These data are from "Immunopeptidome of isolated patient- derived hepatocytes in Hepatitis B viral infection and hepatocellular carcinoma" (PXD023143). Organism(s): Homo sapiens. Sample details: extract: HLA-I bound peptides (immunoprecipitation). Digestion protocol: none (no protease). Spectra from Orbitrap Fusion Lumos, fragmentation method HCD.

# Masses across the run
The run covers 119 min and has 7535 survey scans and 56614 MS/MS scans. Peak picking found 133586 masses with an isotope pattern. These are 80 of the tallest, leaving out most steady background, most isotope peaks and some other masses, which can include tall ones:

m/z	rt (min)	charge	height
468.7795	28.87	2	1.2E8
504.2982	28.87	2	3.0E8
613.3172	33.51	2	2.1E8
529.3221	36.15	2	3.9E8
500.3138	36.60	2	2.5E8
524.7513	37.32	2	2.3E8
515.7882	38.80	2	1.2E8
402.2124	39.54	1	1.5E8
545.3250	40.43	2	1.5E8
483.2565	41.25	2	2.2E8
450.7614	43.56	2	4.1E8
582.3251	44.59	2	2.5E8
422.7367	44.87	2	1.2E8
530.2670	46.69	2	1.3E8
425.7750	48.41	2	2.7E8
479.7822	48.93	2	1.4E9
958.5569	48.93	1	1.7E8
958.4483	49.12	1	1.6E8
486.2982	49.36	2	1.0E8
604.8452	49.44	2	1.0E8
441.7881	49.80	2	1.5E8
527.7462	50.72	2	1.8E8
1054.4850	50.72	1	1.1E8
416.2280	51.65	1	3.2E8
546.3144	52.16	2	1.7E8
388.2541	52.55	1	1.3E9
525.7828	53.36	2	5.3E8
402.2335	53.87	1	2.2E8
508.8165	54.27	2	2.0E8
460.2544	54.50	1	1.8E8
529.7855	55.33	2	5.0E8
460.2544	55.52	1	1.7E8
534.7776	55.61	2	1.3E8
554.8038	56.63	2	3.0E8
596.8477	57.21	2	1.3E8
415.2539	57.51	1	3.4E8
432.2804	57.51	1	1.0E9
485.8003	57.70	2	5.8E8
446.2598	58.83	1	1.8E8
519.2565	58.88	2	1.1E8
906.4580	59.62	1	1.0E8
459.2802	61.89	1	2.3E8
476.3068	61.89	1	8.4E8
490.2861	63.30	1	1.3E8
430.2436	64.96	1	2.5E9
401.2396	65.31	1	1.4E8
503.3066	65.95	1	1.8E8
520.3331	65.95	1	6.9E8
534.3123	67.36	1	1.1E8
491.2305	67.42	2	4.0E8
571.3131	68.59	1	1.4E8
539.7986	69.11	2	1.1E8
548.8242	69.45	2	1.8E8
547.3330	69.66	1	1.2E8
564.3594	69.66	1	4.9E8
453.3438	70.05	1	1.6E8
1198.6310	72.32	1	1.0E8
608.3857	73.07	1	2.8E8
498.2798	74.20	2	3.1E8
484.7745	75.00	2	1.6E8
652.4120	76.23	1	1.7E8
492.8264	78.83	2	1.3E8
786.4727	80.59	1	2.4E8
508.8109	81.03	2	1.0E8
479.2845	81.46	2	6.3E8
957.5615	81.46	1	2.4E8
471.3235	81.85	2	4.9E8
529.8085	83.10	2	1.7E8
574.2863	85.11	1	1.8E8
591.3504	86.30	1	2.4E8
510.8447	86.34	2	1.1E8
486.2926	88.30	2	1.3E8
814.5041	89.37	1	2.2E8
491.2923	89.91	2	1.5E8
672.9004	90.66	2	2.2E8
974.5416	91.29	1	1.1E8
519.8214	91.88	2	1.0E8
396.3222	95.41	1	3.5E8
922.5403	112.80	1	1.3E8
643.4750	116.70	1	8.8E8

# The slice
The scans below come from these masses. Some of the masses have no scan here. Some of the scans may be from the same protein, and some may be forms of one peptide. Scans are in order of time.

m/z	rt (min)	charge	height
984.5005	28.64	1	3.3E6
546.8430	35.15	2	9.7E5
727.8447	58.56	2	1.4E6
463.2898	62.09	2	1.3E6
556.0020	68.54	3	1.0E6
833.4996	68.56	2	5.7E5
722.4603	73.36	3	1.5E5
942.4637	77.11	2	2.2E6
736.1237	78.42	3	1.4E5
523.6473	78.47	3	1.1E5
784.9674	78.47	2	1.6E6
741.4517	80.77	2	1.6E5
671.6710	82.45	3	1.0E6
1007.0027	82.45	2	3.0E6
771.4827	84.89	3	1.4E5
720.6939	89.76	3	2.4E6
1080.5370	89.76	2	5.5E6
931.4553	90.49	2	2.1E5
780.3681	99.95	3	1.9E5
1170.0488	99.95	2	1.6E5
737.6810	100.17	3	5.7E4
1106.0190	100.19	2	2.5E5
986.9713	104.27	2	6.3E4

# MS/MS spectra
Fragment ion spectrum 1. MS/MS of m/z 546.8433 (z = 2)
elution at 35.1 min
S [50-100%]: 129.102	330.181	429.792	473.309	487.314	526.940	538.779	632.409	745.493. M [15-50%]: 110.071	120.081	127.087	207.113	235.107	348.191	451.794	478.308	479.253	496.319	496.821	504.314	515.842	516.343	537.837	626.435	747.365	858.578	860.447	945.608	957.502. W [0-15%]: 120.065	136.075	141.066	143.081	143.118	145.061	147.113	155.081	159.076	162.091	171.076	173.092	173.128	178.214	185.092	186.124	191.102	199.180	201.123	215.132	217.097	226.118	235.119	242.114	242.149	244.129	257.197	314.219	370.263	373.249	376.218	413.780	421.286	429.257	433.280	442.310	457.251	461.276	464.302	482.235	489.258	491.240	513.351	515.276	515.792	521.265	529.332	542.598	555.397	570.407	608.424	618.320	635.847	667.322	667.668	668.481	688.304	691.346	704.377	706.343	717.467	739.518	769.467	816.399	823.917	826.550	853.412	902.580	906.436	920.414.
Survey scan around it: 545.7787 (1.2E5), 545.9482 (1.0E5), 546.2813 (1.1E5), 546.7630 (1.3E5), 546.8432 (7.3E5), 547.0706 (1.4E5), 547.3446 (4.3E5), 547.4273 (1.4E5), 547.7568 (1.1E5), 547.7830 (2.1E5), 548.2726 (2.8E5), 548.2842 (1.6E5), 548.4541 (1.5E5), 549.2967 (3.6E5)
Likeliest peptide: FSLIKKGKAT
How sure: confident
Source protein: Carbamoyl-phosphate synthase [ammonia], mitochondrial (CPS1, P31327)
Annotated peaks:
120.065	y1+
191.102	y2+
376.218	y4+
504.314	y5+
632.409	y6+
745.493	y7+
373.249	y7++
858.578	y8+
429.792	y8++
945.608	y9+
473.309	y9++
235.107	b2+
348.191	b3+
461.276	b4+
717.467	b6+
902.580	b8+
451.794	b8++
487.314	b9++
173.092	y2-H2O+
464.302	y9-H2O++
217.097	b2-H2O+
330.181	b3-H2O+
478.308	b9-H2O++
207.113	a2+
433.280	a4+
537.837	prec-H2O++
173.128	internal SL-CO
186.124	internal KG
201.123	internal SL
257.197	internal KK
314.219	internal KKG
442.310	internal KKGK
120.081	F immonium

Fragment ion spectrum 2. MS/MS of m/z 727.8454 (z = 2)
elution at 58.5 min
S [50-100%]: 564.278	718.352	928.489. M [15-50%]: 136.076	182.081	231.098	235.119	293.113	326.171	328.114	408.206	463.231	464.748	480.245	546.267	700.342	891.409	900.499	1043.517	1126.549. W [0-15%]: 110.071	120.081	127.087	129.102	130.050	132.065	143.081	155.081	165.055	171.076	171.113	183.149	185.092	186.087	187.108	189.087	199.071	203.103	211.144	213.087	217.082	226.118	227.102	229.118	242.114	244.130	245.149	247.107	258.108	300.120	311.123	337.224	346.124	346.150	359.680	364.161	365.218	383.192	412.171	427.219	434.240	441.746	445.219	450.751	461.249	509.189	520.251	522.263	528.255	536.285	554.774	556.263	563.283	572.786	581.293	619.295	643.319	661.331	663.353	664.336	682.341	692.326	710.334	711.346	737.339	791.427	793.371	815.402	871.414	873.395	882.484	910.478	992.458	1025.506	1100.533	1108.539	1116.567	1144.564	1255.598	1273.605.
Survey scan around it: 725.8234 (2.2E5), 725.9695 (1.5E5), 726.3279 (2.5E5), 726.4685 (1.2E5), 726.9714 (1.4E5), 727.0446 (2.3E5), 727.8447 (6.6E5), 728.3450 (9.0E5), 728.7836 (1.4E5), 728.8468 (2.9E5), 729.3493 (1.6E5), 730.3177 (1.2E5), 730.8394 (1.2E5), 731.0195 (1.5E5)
Likeliest peptide: HPEVTPGPIDTEY
How sure: confident
Source protein: Carbamoyl-phosphate synthase [ammonia], mitochondrial (CPS1, P31327)
Annotated peaks:
182.081	y1+
311.123	y2+
412.171	y3+
737.339	y6+
891.409	y8+
992.458	y9+
235.119	b2+
364.161	b3+
463.231	b4+
564.278	b5+
661.331	b6+
718.352	b7+
359.680	b7++
815.402	b8+
408.206	b8++
928.489	b9+
464.748	b9++
1043.517	b10+
522.263	b10++
1144.564	b11+
572.786	b11++
1273.605	b12+
293.113	y2-H2O+
509.189	y4-H2O+
873.395	y8-H2O+
346.150	b3-H2O+
445.219	b4-H2O+
546.267	b5-H2O+
643.319	b6-H2O+
700.342	b7-H2O+
910.478	b9-H2O+
1025.506	b10-H2O+
1126.549	b11-H2O+
1255.598	b12-H2O+
536.285	a5+
900.499	a9+
1116.567	a11+
127.087	internal PG-CO
155.081	internal PG
183.149	internal PI-CO
189.087	internal DT-CO
199.071	internal DT-H2O
203.103	internal TE-CO
211.144	internal PI
213.087	internal TE-H2O
217.082	internal DT
227.102	internal PE
229.118	internal EV
231.098	internal TE
326.171	internal PEV
328.114	internal DTE-H2O
346.124	internal DTE
365.218	internal PGPI
383.192	internal GPID
427.219	internal PEVT
480.245	internal PGPID
556.263	internal PIDTE
581.293	internal PEVTPG
110.071	H immonium
136.076	Y immonium

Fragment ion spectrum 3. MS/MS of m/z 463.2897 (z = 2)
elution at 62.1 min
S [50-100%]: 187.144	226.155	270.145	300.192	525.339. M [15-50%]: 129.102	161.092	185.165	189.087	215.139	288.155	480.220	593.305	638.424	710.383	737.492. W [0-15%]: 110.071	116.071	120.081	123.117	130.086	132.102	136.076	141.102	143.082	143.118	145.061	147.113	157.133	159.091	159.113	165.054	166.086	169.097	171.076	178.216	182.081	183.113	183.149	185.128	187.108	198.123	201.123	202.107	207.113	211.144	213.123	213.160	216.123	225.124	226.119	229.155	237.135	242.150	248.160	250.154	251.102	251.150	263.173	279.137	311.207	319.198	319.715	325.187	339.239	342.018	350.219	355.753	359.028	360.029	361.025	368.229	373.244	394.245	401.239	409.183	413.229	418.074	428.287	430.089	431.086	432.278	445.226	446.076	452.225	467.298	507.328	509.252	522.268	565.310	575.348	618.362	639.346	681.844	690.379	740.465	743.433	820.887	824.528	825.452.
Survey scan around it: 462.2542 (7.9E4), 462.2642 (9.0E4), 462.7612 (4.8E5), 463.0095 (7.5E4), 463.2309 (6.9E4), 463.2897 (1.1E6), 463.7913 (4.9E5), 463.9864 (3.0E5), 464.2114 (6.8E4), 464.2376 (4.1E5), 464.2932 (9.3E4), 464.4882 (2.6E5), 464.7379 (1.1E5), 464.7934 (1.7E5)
Likeliest peptide: TSVLPKPAL
How sure: confident
Source protein: Carbamoyl-phosphate synthase [ammonia], mitochondrial (CPS1, P31327)
Annotated peaks:
132.102	y1+
300.192	y3+
428.287	y4+
525.339	y5+
263.173	y5++
638.424	y6+
319.715	y6++
737.492	y7+
824.528	y8+
189.087	b2+
288.155	b3+
401.239	b4+
185.128	y2-H2O+
171.076	b2-H2O+
270.145	b3-H2O+
161.092	a2+
373.244	a4+
141.102	internal PA-CO
159.113	internal SV-CO
169.097	internal PA
183.149	internal LP-CO
185.165	internal VL-CO
187.108	internal SV
211.144	internal LP
213.160	internal VL
226.155	internal PK
339.239	internal LPK
394.245	internal PKPA

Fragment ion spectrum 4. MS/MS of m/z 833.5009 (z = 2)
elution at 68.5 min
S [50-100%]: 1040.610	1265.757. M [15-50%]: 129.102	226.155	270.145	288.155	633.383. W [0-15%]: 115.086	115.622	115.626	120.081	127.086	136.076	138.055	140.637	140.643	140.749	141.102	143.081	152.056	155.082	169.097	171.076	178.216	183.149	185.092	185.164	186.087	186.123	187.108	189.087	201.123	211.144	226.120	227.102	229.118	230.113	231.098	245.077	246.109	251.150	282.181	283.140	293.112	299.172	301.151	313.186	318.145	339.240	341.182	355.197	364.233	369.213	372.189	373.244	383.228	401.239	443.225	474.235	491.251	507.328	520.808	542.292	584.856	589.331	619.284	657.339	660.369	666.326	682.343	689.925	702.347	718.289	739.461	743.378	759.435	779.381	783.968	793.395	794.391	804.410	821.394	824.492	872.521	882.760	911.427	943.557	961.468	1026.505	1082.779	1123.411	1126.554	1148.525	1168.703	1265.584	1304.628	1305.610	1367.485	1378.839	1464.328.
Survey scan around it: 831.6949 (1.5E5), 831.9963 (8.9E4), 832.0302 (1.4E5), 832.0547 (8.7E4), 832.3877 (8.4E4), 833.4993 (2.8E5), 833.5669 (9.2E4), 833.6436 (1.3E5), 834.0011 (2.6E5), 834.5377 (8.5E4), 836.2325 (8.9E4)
Relative to scan 3, this peptide measures about 740.42 Da heavier. The peaks in common include scan 3's b2+, b3+ and b4+. Shifted by that mass, divided by the ion's charge: scan 3's y1+ to 872.521 (y8+ here), y3+ to 1040.610 (y10+ here), y4+ to 1168.703 (y11+ here), y5+ to 1265.757 (y12+ here), y5++ to 633.383 (y12++ here).
Likeliest peptide: TSVLPKPALVASRVEV
How sure: confident
Source protein: Carbamoyl-phosphate synthase [ammonia], mitochondrial (CPS1, P31327)
Annotated peaks:
589.331	y5+
660.369	y6+
759.435	y7+
872.521	y8+
943.557	y9+
1040.610	y10+
520.808	y10++
1168.703	y11+
584.856	y11++
1265.757	y12+
633.383	y12++
1378.839	y13+
689.925	y13++
739.461	y14++
189.087	b2+
288.155	b3+
401.239	b4+
229.118	y2-H2O+
171.076	b2-H2O+
270.145	b3-H2O+
383.228	b4-H2O+
373.244	a4+
824.492	prec-H2O++
141.102	internal PA-CO
169.097	internal PA
183.149	internal LP-CO
187.108	internal SV
211.144	internal LP
226.155	internal PK
282.181	internal PAL
339.240	internal LPK
507.328	internal PKPAL

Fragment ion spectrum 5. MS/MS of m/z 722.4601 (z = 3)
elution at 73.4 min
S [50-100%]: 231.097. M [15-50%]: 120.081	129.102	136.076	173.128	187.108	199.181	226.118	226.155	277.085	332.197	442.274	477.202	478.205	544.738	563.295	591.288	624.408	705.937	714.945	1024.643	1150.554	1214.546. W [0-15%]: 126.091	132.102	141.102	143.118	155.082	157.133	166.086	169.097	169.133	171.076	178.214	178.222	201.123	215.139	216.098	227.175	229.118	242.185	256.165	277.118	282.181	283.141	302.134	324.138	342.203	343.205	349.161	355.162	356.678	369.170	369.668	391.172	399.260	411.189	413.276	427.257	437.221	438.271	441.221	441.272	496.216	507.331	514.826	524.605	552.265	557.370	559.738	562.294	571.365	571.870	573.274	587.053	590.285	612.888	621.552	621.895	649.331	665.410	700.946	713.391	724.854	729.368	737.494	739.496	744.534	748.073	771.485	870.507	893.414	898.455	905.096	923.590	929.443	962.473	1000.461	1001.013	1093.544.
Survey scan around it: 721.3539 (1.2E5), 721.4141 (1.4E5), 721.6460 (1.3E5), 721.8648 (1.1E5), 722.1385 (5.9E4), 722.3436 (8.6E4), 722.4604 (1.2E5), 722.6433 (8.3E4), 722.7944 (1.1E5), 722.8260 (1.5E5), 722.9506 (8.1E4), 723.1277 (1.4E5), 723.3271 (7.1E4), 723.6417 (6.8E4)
Likeliest peptide: SLIKKGKATTITSVLPKPALV
How sure: probable
Source protein: Carbamoyl-phosphate synthase [ammonia], mitochondrial (CPS1, P31327)
Annotated peaks:
399.260	y4+
624.408	y6+
737.494	y7+
923.590	y9+
1024.643	y10+
705.937	y14++
201.123	b2+
514.826	b10++
571.365	b11++
621.895	b12++
665.410	b13++
714.945	b14++
771.485	b15++
612.888	b12-H2O++
173.128	a2+
571.870	b11++ M+1

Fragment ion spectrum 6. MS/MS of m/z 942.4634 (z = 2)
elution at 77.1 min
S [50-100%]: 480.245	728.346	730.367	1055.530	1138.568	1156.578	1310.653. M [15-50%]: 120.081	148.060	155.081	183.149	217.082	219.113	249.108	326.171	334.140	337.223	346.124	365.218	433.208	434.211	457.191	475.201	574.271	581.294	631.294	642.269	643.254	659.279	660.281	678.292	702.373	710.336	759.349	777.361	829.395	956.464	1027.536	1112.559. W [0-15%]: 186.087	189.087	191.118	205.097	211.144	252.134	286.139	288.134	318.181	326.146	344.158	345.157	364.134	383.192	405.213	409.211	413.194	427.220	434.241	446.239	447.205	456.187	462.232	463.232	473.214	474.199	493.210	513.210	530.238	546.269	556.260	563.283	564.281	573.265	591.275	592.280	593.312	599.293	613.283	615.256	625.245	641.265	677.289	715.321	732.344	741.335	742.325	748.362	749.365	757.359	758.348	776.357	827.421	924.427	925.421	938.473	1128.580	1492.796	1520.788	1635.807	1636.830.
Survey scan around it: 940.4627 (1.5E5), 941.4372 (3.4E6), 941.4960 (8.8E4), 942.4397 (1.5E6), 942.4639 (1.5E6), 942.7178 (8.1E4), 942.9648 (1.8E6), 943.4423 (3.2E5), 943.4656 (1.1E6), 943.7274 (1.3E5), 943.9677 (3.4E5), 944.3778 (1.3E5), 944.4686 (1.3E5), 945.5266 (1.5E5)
Likeliest peptide: FAVQFHPEVTPGPIDTE
How sure: confident
Source protein: Carbamoyl-phosphate synthase [ammonia], mitochondrial (CPS1, P31327)
Annotated peaks:
148.060	y1+
249.108	y2+
364.134	y3+
574.271	y5+
631.294	y6+
728.346	y7+
829.395	y8+
219.113	b2+
318.181	b3+
446.239	b4+
593.312	b5+
730.367	b6+
827.421	b7+
956.464	b8+
1055.530	b9+
1156.578	b10+
1310.653	b12+
1520.788	b14+
1635.807	b15+
346.124	y3-H2O+
556.260	y5-H2O+
613.283	y6-H2O+
710.336	y7-H2O+
1138.568	b10-H2O+
191.118	a2+
702.373	a6+
1027.536	a9+
1128.580	a10+
1492.796	a14+
155.081	internal PG
183.149	internal PI-CO
189.087	internal DT-CO
211.144	internal PI
217.082	internal DT
252.134	internal PGP
326.171	internal PEV
365.218	internal PGPI
383.192	internal GPID
413.194	internal QFH
427.220	internal PEVT
463.232	internal HPEV
480.245	internal PGPID
581.294	internal PEVTPG
120.081	F immonium

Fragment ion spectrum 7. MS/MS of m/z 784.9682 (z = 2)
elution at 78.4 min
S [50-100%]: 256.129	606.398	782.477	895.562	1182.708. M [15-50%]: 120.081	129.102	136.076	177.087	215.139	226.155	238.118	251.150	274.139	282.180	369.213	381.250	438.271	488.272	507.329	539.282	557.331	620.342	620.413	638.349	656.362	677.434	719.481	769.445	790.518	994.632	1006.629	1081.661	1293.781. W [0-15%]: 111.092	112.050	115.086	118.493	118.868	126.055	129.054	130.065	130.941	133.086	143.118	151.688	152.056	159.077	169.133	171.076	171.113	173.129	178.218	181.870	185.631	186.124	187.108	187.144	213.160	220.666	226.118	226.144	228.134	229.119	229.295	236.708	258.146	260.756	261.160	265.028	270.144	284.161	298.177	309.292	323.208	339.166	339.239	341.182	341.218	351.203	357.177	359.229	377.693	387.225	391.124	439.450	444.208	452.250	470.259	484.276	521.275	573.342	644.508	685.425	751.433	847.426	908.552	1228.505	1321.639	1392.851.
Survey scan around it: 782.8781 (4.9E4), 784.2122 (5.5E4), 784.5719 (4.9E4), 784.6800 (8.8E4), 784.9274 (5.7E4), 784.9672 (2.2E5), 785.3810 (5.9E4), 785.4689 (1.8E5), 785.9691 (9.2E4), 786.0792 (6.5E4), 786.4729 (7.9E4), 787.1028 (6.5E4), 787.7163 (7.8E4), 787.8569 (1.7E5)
Likeliest peptide: ATTITSVLPKPALVAS
How sure: confident
Source protein: Carbamoyl-phosphate synthase [ammonia], mitochondrial (CPS1, P31327)
Annotated peaks:
177.087	y2+
557.331	y6+
685.425	y7+
782.477	y8+
895.562	y9+
994.632	y10+
1081.661	y11+
1182.708	y12+
274.139	b3+
387.225	b4+
488.272	b5+
1293.781	b13+
1392.851	b14+
159.077	y2-H2O+
258.146	y3-H2O+
256.129	b3-H2O+
369.213	b4-H2O+
470.259	b5-H2O+
656.362	b7-H2O+
769.445	b8-H2O+
359.229	a4+
282.180	internal PAL
323.208	internal PKP
339.239	internal LPK
381.250	internal PALV
507.329	internal PKPAL
606.398	internal PKPALV

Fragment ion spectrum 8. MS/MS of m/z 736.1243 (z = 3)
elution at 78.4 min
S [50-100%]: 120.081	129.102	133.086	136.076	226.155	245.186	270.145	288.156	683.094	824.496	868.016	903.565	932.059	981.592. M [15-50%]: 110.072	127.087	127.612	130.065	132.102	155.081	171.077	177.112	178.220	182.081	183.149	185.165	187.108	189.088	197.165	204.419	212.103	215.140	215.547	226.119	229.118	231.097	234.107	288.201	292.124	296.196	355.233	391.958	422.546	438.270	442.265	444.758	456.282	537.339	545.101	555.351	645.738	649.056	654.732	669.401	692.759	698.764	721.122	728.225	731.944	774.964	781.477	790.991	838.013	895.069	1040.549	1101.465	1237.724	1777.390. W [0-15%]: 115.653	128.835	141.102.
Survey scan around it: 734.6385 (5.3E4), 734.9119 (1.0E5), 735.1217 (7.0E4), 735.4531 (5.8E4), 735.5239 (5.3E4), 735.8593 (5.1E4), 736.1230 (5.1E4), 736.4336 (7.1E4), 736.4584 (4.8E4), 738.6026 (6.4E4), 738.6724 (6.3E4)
Against scan 4, this peptide measures about 540.36 Da heavier. Shared peaks include that scan's b2+ and b3+. Shifted by that mass, divided by the ion's charge: that scan's y10++ to 790.991 (y15++ here), y12++ to 903.565 (y17++ here).
Likeliest peptide: TSVLPKPALVASRVEVSKVLI
How sure: confident
Source protein: Carbamoyl-phosphate synthase [ammonia], mitochondrial (CPS1, P31327)
Annotated peaks:
132.102	y1+
245.186	y2+
790.991	y15++
903.565	y17++
189.088	b2+
288.156	b3+
774.964	b15++
824.496	b16++
868.016	b17++
932.059	b18++
981.592	b19++
171.077	b2-H2O+
270.145	b3-H2O+
355.233	internal ALVA

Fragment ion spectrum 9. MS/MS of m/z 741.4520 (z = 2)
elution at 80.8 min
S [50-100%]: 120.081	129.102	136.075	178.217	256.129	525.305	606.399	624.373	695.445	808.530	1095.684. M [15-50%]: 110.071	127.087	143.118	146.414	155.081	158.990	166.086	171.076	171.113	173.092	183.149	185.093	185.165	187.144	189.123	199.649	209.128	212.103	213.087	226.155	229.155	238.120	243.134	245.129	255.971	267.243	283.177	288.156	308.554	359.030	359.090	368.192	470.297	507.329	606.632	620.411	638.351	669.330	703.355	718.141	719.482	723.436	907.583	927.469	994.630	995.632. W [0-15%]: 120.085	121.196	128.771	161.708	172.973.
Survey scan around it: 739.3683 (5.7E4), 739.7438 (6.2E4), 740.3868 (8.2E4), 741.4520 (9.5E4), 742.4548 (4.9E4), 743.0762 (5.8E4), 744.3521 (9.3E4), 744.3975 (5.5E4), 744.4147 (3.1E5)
Relative to scan 7, the neutral mass is about 87.03 Da lighter. Shifted by that mass: scan 7's y6+ to 470.297 (y5+ here), y8+ to 695.445 (y7+ here), y9+ to 808.530 (y8+ here), y11+ to 994.630 (y10+ here), y12+ to 1095.684 (y11+ here).
Likeliest peptide: ATTITSVLPKPALVA
How sure: confident
Source protein: Carbamoyl-phosphate synthase [ammonia], mitochondrial (CPS1, P31327)
Annotated peaks:
189.123	y2+
470.297	y5+
695.445	y7+
808.530	y8+
994.630	y10+
1095.684	y11+
173.092	b2+
171.113	y2-H2O+
155.081	b2-H2O+
256.129	b3-H2O+
288.156	internal TSV
507.329	internal PKPAL
606.399	internal PKPALV
995.632	y10+ M+1

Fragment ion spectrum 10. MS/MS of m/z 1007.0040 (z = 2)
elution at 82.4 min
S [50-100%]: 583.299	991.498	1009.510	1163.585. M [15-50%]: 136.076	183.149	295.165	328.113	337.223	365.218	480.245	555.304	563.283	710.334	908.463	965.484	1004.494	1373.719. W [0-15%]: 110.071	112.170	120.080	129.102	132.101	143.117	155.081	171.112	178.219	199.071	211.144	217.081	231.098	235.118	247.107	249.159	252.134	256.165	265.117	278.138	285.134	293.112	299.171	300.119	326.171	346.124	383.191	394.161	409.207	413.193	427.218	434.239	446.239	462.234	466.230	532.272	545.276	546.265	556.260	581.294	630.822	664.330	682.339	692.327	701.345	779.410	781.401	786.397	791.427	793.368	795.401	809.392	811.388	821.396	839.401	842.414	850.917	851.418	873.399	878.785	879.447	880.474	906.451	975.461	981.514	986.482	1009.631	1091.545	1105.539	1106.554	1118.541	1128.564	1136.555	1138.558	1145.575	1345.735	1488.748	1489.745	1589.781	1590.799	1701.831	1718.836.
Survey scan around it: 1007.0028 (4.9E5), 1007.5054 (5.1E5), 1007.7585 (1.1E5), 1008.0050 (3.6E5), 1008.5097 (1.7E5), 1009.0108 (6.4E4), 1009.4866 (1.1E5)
Likeliest peptide: AVQFHPEVTPGPIDTEYL
How sure: confident
Source protein: Carbamoyl-phosphate synthase [ammonia], mitochondrial (CPS1, P31327)
Annotated peaks:
132.101	y1+
295.165	y2+
1004.494	y9+
1105.539	y10+
171.112	b2+
299.171	b3+
446.239	b4+
583.299	b5+
809.392	b7+
908.463	b8+
1009.510	b9+
1106.554	b10+
1163.585	b11+
630.822	b12++
1373.719	b13+
1488.748	b14+
1589.781	b15+
795.401	b15++
1718.836	b16+
986.482	y9-H2O+
991.498	b9-H2O+
545.276	b10-NH3++
1145.575	b11-H2O+
786.397	b15-H2O++
850.917	b16-H2O++
143.117	a2+
555.304	a5+
781.401	a7+
981.514	a9+
155.081	internal PG
183.149	internal PI-CO
199.071	internal DT-H2O
211.144	internal PI
217.081	internal DT
231.098	internal TE
235.118	internal HP
252.134	internal PGP
265.117	internal EY-CO
285.134	internal FH
293.112	internal EY
326.171	internal PEV
328.113	internal DTE-H2O
346.124	internal DTE
365.218	internal PGPI
383.191	internal GPID
394.161	internal TEY
413.193	internal QFH
427.218	internal PEVT
480.245	internal PGPID
556.260	internal PIDTE
581.294	internal PEVTPG
110.071	H immonium
120.080	F immonium
136.076	Y immonium
851.418	b16-H2O++ M+1
1489.745	b14+ M+1

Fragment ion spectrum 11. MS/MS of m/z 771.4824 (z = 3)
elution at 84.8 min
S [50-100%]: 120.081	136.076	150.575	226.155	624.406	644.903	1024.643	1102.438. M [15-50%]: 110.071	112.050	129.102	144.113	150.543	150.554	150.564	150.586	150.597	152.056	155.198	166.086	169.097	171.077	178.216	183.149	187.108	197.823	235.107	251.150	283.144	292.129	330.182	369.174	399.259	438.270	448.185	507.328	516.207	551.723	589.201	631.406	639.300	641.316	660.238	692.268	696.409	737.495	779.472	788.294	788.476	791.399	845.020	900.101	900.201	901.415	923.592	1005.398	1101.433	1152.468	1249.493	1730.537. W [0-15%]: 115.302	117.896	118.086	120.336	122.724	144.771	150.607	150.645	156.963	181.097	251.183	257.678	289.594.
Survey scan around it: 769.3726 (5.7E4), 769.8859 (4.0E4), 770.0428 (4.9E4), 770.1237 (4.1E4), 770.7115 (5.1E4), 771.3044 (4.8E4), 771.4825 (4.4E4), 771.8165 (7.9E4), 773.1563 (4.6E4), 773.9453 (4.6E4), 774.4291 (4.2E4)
Compared with scan 5, the neutral mass is about 147.07 Da heavier. Recurring here: scan 5's y4+, y6+, y7+, y9+ and y10+. Shifted by that mass, divided by the ion's charge: scan 5's b11++ to 644.903 (b12++ here), b14++ to 788.476 (b15++ here), b15++ to 845.020 (b16++ here).
Likeliest peptide: FSLIKKGKATTITSVLPKPALV
How sure: probable
Source protein: Carbamoyl-phosphate synthase [ammonia], mitochondrial (CPS1, P31327)
Annotated peaks:
118.086	y1+
399.259	y4+
624.406	y6+
737.495	y7+
923.592	y9+
1024.643	y10+
235.107	b2+
644.903	b12++
788.476	b15++
845.020	b16++
330.182	b3-H2O+
779.472	b15-H2O++
507.328	internal PKPAL
120.081	F immonium

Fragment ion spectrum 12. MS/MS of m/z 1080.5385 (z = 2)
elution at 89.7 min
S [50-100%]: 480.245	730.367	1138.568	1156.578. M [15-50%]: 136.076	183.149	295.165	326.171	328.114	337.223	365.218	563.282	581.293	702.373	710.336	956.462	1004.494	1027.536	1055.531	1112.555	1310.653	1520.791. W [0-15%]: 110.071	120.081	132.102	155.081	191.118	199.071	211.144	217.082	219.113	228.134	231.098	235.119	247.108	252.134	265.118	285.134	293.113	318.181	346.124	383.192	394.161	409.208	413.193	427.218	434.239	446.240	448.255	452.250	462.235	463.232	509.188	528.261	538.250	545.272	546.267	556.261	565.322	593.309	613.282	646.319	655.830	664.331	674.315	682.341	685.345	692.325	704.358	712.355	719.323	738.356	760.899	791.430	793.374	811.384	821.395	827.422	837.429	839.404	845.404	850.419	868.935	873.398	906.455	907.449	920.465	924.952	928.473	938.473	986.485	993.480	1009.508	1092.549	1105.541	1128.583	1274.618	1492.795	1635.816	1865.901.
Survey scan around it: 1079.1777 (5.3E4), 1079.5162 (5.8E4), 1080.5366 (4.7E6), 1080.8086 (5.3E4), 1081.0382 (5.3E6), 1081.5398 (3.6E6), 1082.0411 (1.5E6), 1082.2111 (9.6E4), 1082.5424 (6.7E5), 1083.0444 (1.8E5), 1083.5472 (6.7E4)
Relative to scan 10, the neutral mass is about 147.07 Da heavier. The peaks in common include that scan's y1+, y2+, y9+ and y10+. Moved by the same mass: that scan's b2+ to 318.181 (b3+ here), b3+ to 446.240 (b4+ here), b4+ to 593.309 (b5+ here), b5+ to 730.367 (b6+ here), b7+ to 956.462 (b8+ here).
Likeliest peptide: FAVQFHPEVTPGPIDTEYL
How sure: confident
Source protein: Carbamoyl-phosphate synthase [ammonia], mitochondrial (CPS1, P31327)
Annotated peaks:
132.102	y1+
295.165	y2+
850.419	y7+
907.449	y8+
1004.494	y9+
1105.541	y10+
219.113	b2+
318.181	b3+
446.240	b4+
593.309	b5+
730.367	b6+
827.422	b7+
956.462	b8+
1055.531	b9+
1156.578	b10+
1310.653	b12+
655.830	b12++
704.358	b13++
1520.791	b14+
760.899	b14++
1635.816	b15+
868.935	b16++
1865.901	b17+
986.485	y9-H2O+
712.355	b6-H2O+
1138.568	b10-H2O+
924.952	b17-NH3++
191.118	a2+
702.373	a6+
928.473	a8+
1027.536	a9+
1128.583	a10+
1492.795	a14+
155.081	internal PG
183.149	internal PI-CO
199.071	internal DT-H2O
211.144	internal PI
217.082	internal DT
228.134	internal VQ
231.098	internal TE
235.119	internal HP
252.134	internal PGP
265.118	internal EY-CO
285.134	internal FH
293.113	internal EY
326.171	internal PEV
328.114	internal DTE-H2O
346.124	internal DTE
365.218	internal PGPI
383.192	internal GPID
394.161	internal TEY
413.193	internal QFH
427.218	internal PEVT
463.232	internal HPEV
480.245	internal PGPID
509.188	internal DTEY
556.261	internal PIDTE
581.293	internal PEVTPG
719.323	internal PIDTEY
110.071	H immonium
120.081	F immonium
136.076	Y immonium

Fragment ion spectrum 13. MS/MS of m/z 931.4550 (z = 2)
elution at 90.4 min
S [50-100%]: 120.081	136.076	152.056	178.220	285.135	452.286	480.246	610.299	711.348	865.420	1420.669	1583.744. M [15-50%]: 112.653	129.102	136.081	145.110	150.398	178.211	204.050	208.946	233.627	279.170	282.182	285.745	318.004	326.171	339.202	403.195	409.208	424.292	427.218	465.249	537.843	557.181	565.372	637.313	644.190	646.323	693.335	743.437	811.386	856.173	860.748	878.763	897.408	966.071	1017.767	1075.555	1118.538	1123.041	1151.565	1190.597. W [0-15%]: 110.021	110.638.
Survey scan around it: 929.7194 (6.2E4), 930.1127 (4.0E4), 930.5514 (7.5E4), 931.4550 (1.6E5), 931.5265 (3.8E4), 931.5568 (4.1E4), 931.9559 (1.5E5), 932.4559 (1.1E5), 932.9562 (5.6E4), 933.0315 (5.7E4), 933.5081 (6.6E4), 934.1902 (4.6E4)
Likeliest peptide: FHPEVTPGPIDTEYLF
How sure: confident
Source protein: Carbamoyl-phosphate synthase [ammonia], mitochondrial (CPS1, P31327)
Annotated peaks:
279.170	y2+
1151.565	y10+
285.135	b2+
610.299	b5+
711.348	b6+
865.420	b8+
1075.555	b10+
1190.597	b11+
646.323	b12++
1420.669	b13+
1583.744	b14+
693.335	b6-H2O+
637.313	b12-H2O++
326.171	internal PEV
427.218	internal PEVT
480.246	internal PGPID
120.081	F immonium
136.076	Y immonium

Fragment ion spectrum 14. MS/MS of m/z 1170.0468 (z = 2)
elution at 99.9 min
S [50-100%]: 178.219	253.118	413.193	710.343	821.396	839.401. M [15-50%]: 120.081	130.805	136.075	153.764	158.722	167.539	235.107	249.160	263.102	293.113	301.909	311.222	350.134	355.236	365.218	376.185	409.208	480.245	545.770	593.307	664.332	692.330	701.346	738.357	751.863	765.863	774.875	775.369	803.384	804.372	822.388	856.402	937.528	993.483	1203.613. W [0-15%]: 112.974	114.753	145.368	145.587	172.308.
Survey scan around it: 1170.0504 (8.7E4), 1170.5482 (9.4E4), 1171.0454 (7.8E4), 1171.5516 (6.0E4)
Likeliest peptide: QFHPEVTPGPIDTEYLFDSF
How sure: confident
Source protein: Carbamoyl-phosphate synthase [ammonia], mitochondrial (CPS1, P31327)
Annotated peaks:
253.118	y2+
413.193	b3+
738.357	b6+
839.401	b7+
993.483	b9+
545.770	b10++
1203.613	b11+
710.343	b13++
774.875	b14++
856.402	b15++
235.107	y2-H2O+
350.134	y3-H2O+
821.396	b7-H2O+
822.388	b7-NH3+
593.307	b11-H2O++
701.346	b13-H2O++
765.863	b14-H2O++
263.102	internal FD
293.113	internal EY
365.218	internal PGPI
376.185	internal LFD
480.245	internal PGPID
120.081	F immonium
136.075	Y immonium

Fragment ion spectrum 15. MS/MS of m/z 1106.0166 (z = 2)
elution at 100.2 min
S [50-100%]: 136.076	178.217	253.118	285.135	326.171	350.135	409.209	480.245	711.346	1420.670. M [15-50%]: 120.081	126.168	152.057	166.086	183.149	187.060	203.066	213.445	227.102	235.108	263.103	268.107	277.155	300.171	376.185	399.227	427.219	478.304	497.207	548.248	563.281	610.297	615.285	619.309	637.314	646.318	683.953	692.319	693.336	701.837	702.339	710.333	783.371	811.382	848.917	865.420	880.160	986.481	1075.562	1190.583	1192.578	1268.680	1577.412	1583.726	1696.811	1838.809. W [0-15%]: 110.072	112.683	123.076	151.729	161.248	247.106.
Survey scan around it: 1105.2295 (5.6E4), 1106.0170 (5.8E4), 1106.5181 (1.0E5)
Compared with scan 14, this peptide measures about 128.06 Da lighter. Shared peaks include that scan's y2+. Moved by the same mass: scan 14's b3+ to 285.135 (b2+ here), b6+ to 610.297 (b5+ here), b7+ to 711.346 (b6+ here), b9+ to 865.420 (b8+ here), b11+ to 1075.562 (b10+ here).
Likeliest peptide: FHPEVTPGPIDTEYLFDSF
How sure: confident
Source protein: Carbamoyl-phosphate synthase [ammonia], mitochondrial (CPS1, P31327)
Annotated peaks:
166.086	y1+
253.118	y2+
285.135	b2+
610.297	b5+
711.346	b6+
865.420	b8+
1075.562	b10+
1190.583	b11+
646.318	b12++
1420.670	b13+
1583.726	b14+
1696.811	b15+
848.917	b15++
235.108	y2-H2O+
350.135	y3-H2O+
497.207	y4-H2O+
693.336	b6-H2O+
637.314	b12-H2O++
701.837	b13-H2O++
783.371	b14-H2O++
203.066	internal DS
227.102	internal PE
263.103	internal FD
277.155	internal YL
326.171	internal PEV
376.185	internal LFD
427.219	internal PEVT
480.245	internal PGPID
110.072	H immonium
120.081	F immonium
136.076	Y immonium
702.339	b13-H2O++ M+1

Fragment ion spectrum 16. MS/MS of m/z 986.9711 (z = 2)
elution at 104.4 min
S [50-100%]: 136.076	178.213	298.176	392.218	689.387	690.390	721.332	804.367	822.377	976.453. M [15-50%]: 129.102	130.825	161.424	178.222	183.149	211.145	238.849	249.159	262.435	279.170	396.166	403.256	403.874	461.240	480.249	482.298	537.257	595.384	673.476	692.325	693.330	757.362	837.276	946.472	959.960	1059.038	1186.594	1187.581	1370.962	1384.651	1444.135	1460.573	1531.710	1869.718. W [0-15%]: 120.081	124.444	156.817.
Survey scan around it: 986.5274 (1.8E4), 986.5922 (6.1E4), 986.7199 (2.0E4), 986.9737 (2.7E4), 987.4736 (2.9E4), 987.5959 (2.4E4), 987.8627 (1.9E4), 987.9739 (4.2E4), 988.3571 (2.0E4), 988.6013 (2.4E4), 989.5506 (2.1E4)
Against scan 13, this peptide measures about 111.03 Da heavier. The peaks in common include that scan's y2+. Moved by the same mass: that scan's b2+ to 396.166 (b3+ here), b5+ to 721.332 (b6+ here), b6+ to 822.377 (b7+ here), b8+ to 976.453 (b9+ here), b10+ to 1186.594 (b11+ here).
Likeliest peptide: (pyro)-QFHPEVTPGPIDTEYLF
How sure: confident
Source protein: Carbamoyl-phosphate synthase [ammonia], mitochondrial (CPS1, P31327)
Annotated peaks:
279.170	y2+
396.166	b3+
721.332	b6+
822.377	b7+
976.453	b9+
537.257	b10++
1186.594	b11+
1531.710	b14+
804.367	b7-H2O+
1384.651	b13-H2O+
693.330	b13-NH3++
298.176	internal VTP
480.249	internal PGPID
120.081	F immonium
136.076	Y immonium

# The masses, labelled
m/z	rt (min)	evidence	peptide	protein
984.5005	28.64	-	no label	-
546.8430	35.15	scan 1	FSLIKKGKAT	CPS1
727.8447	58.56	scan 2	HPEVTPGPIDTEY	CPS1
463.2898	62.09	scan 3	TSVLPKPAL	CPS1
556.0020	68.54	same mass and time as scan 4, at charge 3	TSVLPKPALVASRVEV	CPS1
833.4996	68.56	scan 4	TSVLPKPALVASRVEV	CPS1
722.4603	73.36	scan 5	SLIKKGKATTITSVLPKPALV	CPS1
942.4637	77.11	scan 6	FAVQFHPEVTPGPIDTE	CPS1
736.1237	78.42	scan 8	TSVLPKPALVASRVEVSKVLI	CPS1
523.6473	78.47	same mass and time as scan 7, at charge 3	ATTITSVLPKPALVAS	CPS1
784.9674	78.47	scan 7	ATTITSVLPKPALVAS	CPS1
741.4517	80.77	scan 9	ATTITSVLPKPALVA	CPS1
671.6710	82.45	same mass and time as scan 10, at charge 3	AVQFHPEVTPGPIDTEYL	CPS1
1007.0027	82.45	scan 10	AVQFHPEVTPGPIDTEYL	CPS1
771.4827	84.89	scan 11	FSLIKKGKATTITSVLPKPALV	CPS1
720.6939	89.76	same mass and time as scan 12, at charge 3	FAVQFHPEVTPGPIDTEYL	CPS1
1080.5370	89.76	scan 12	FAVQFHPEVTPGPIDTEYL	CPS1
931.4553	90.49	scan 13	FHPEVTPGPIDTEYLF	CPS1
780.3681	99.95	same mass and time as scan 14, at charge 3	QFHPEVTPGPIDTEYLFDSF	CPS1
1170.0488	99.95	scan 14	QFHPEVTPGPIDTEYLFDSF	CPS1
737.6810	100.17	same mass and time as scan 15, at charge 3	FHPEVTPGPIDTEYLFDSF	CPS1
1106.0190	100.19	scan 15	FHPEVTPGPIDTEYLFDSF	CPS1
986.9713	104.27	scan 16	(pyro)-QFHPEVTPGPIDTEYLF	CPS1

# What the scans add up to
- Scans 1, 2, 3, 4, 5, 6, 7, 8, 9, 10, 11, 12, 13, 14, 15 and 16: 16 peptides of Carbamoyl-phosphate synthase [ammonia], mitochondrial (CPS1, P31327). These scans cover residues 372-427 of its 1500 residues.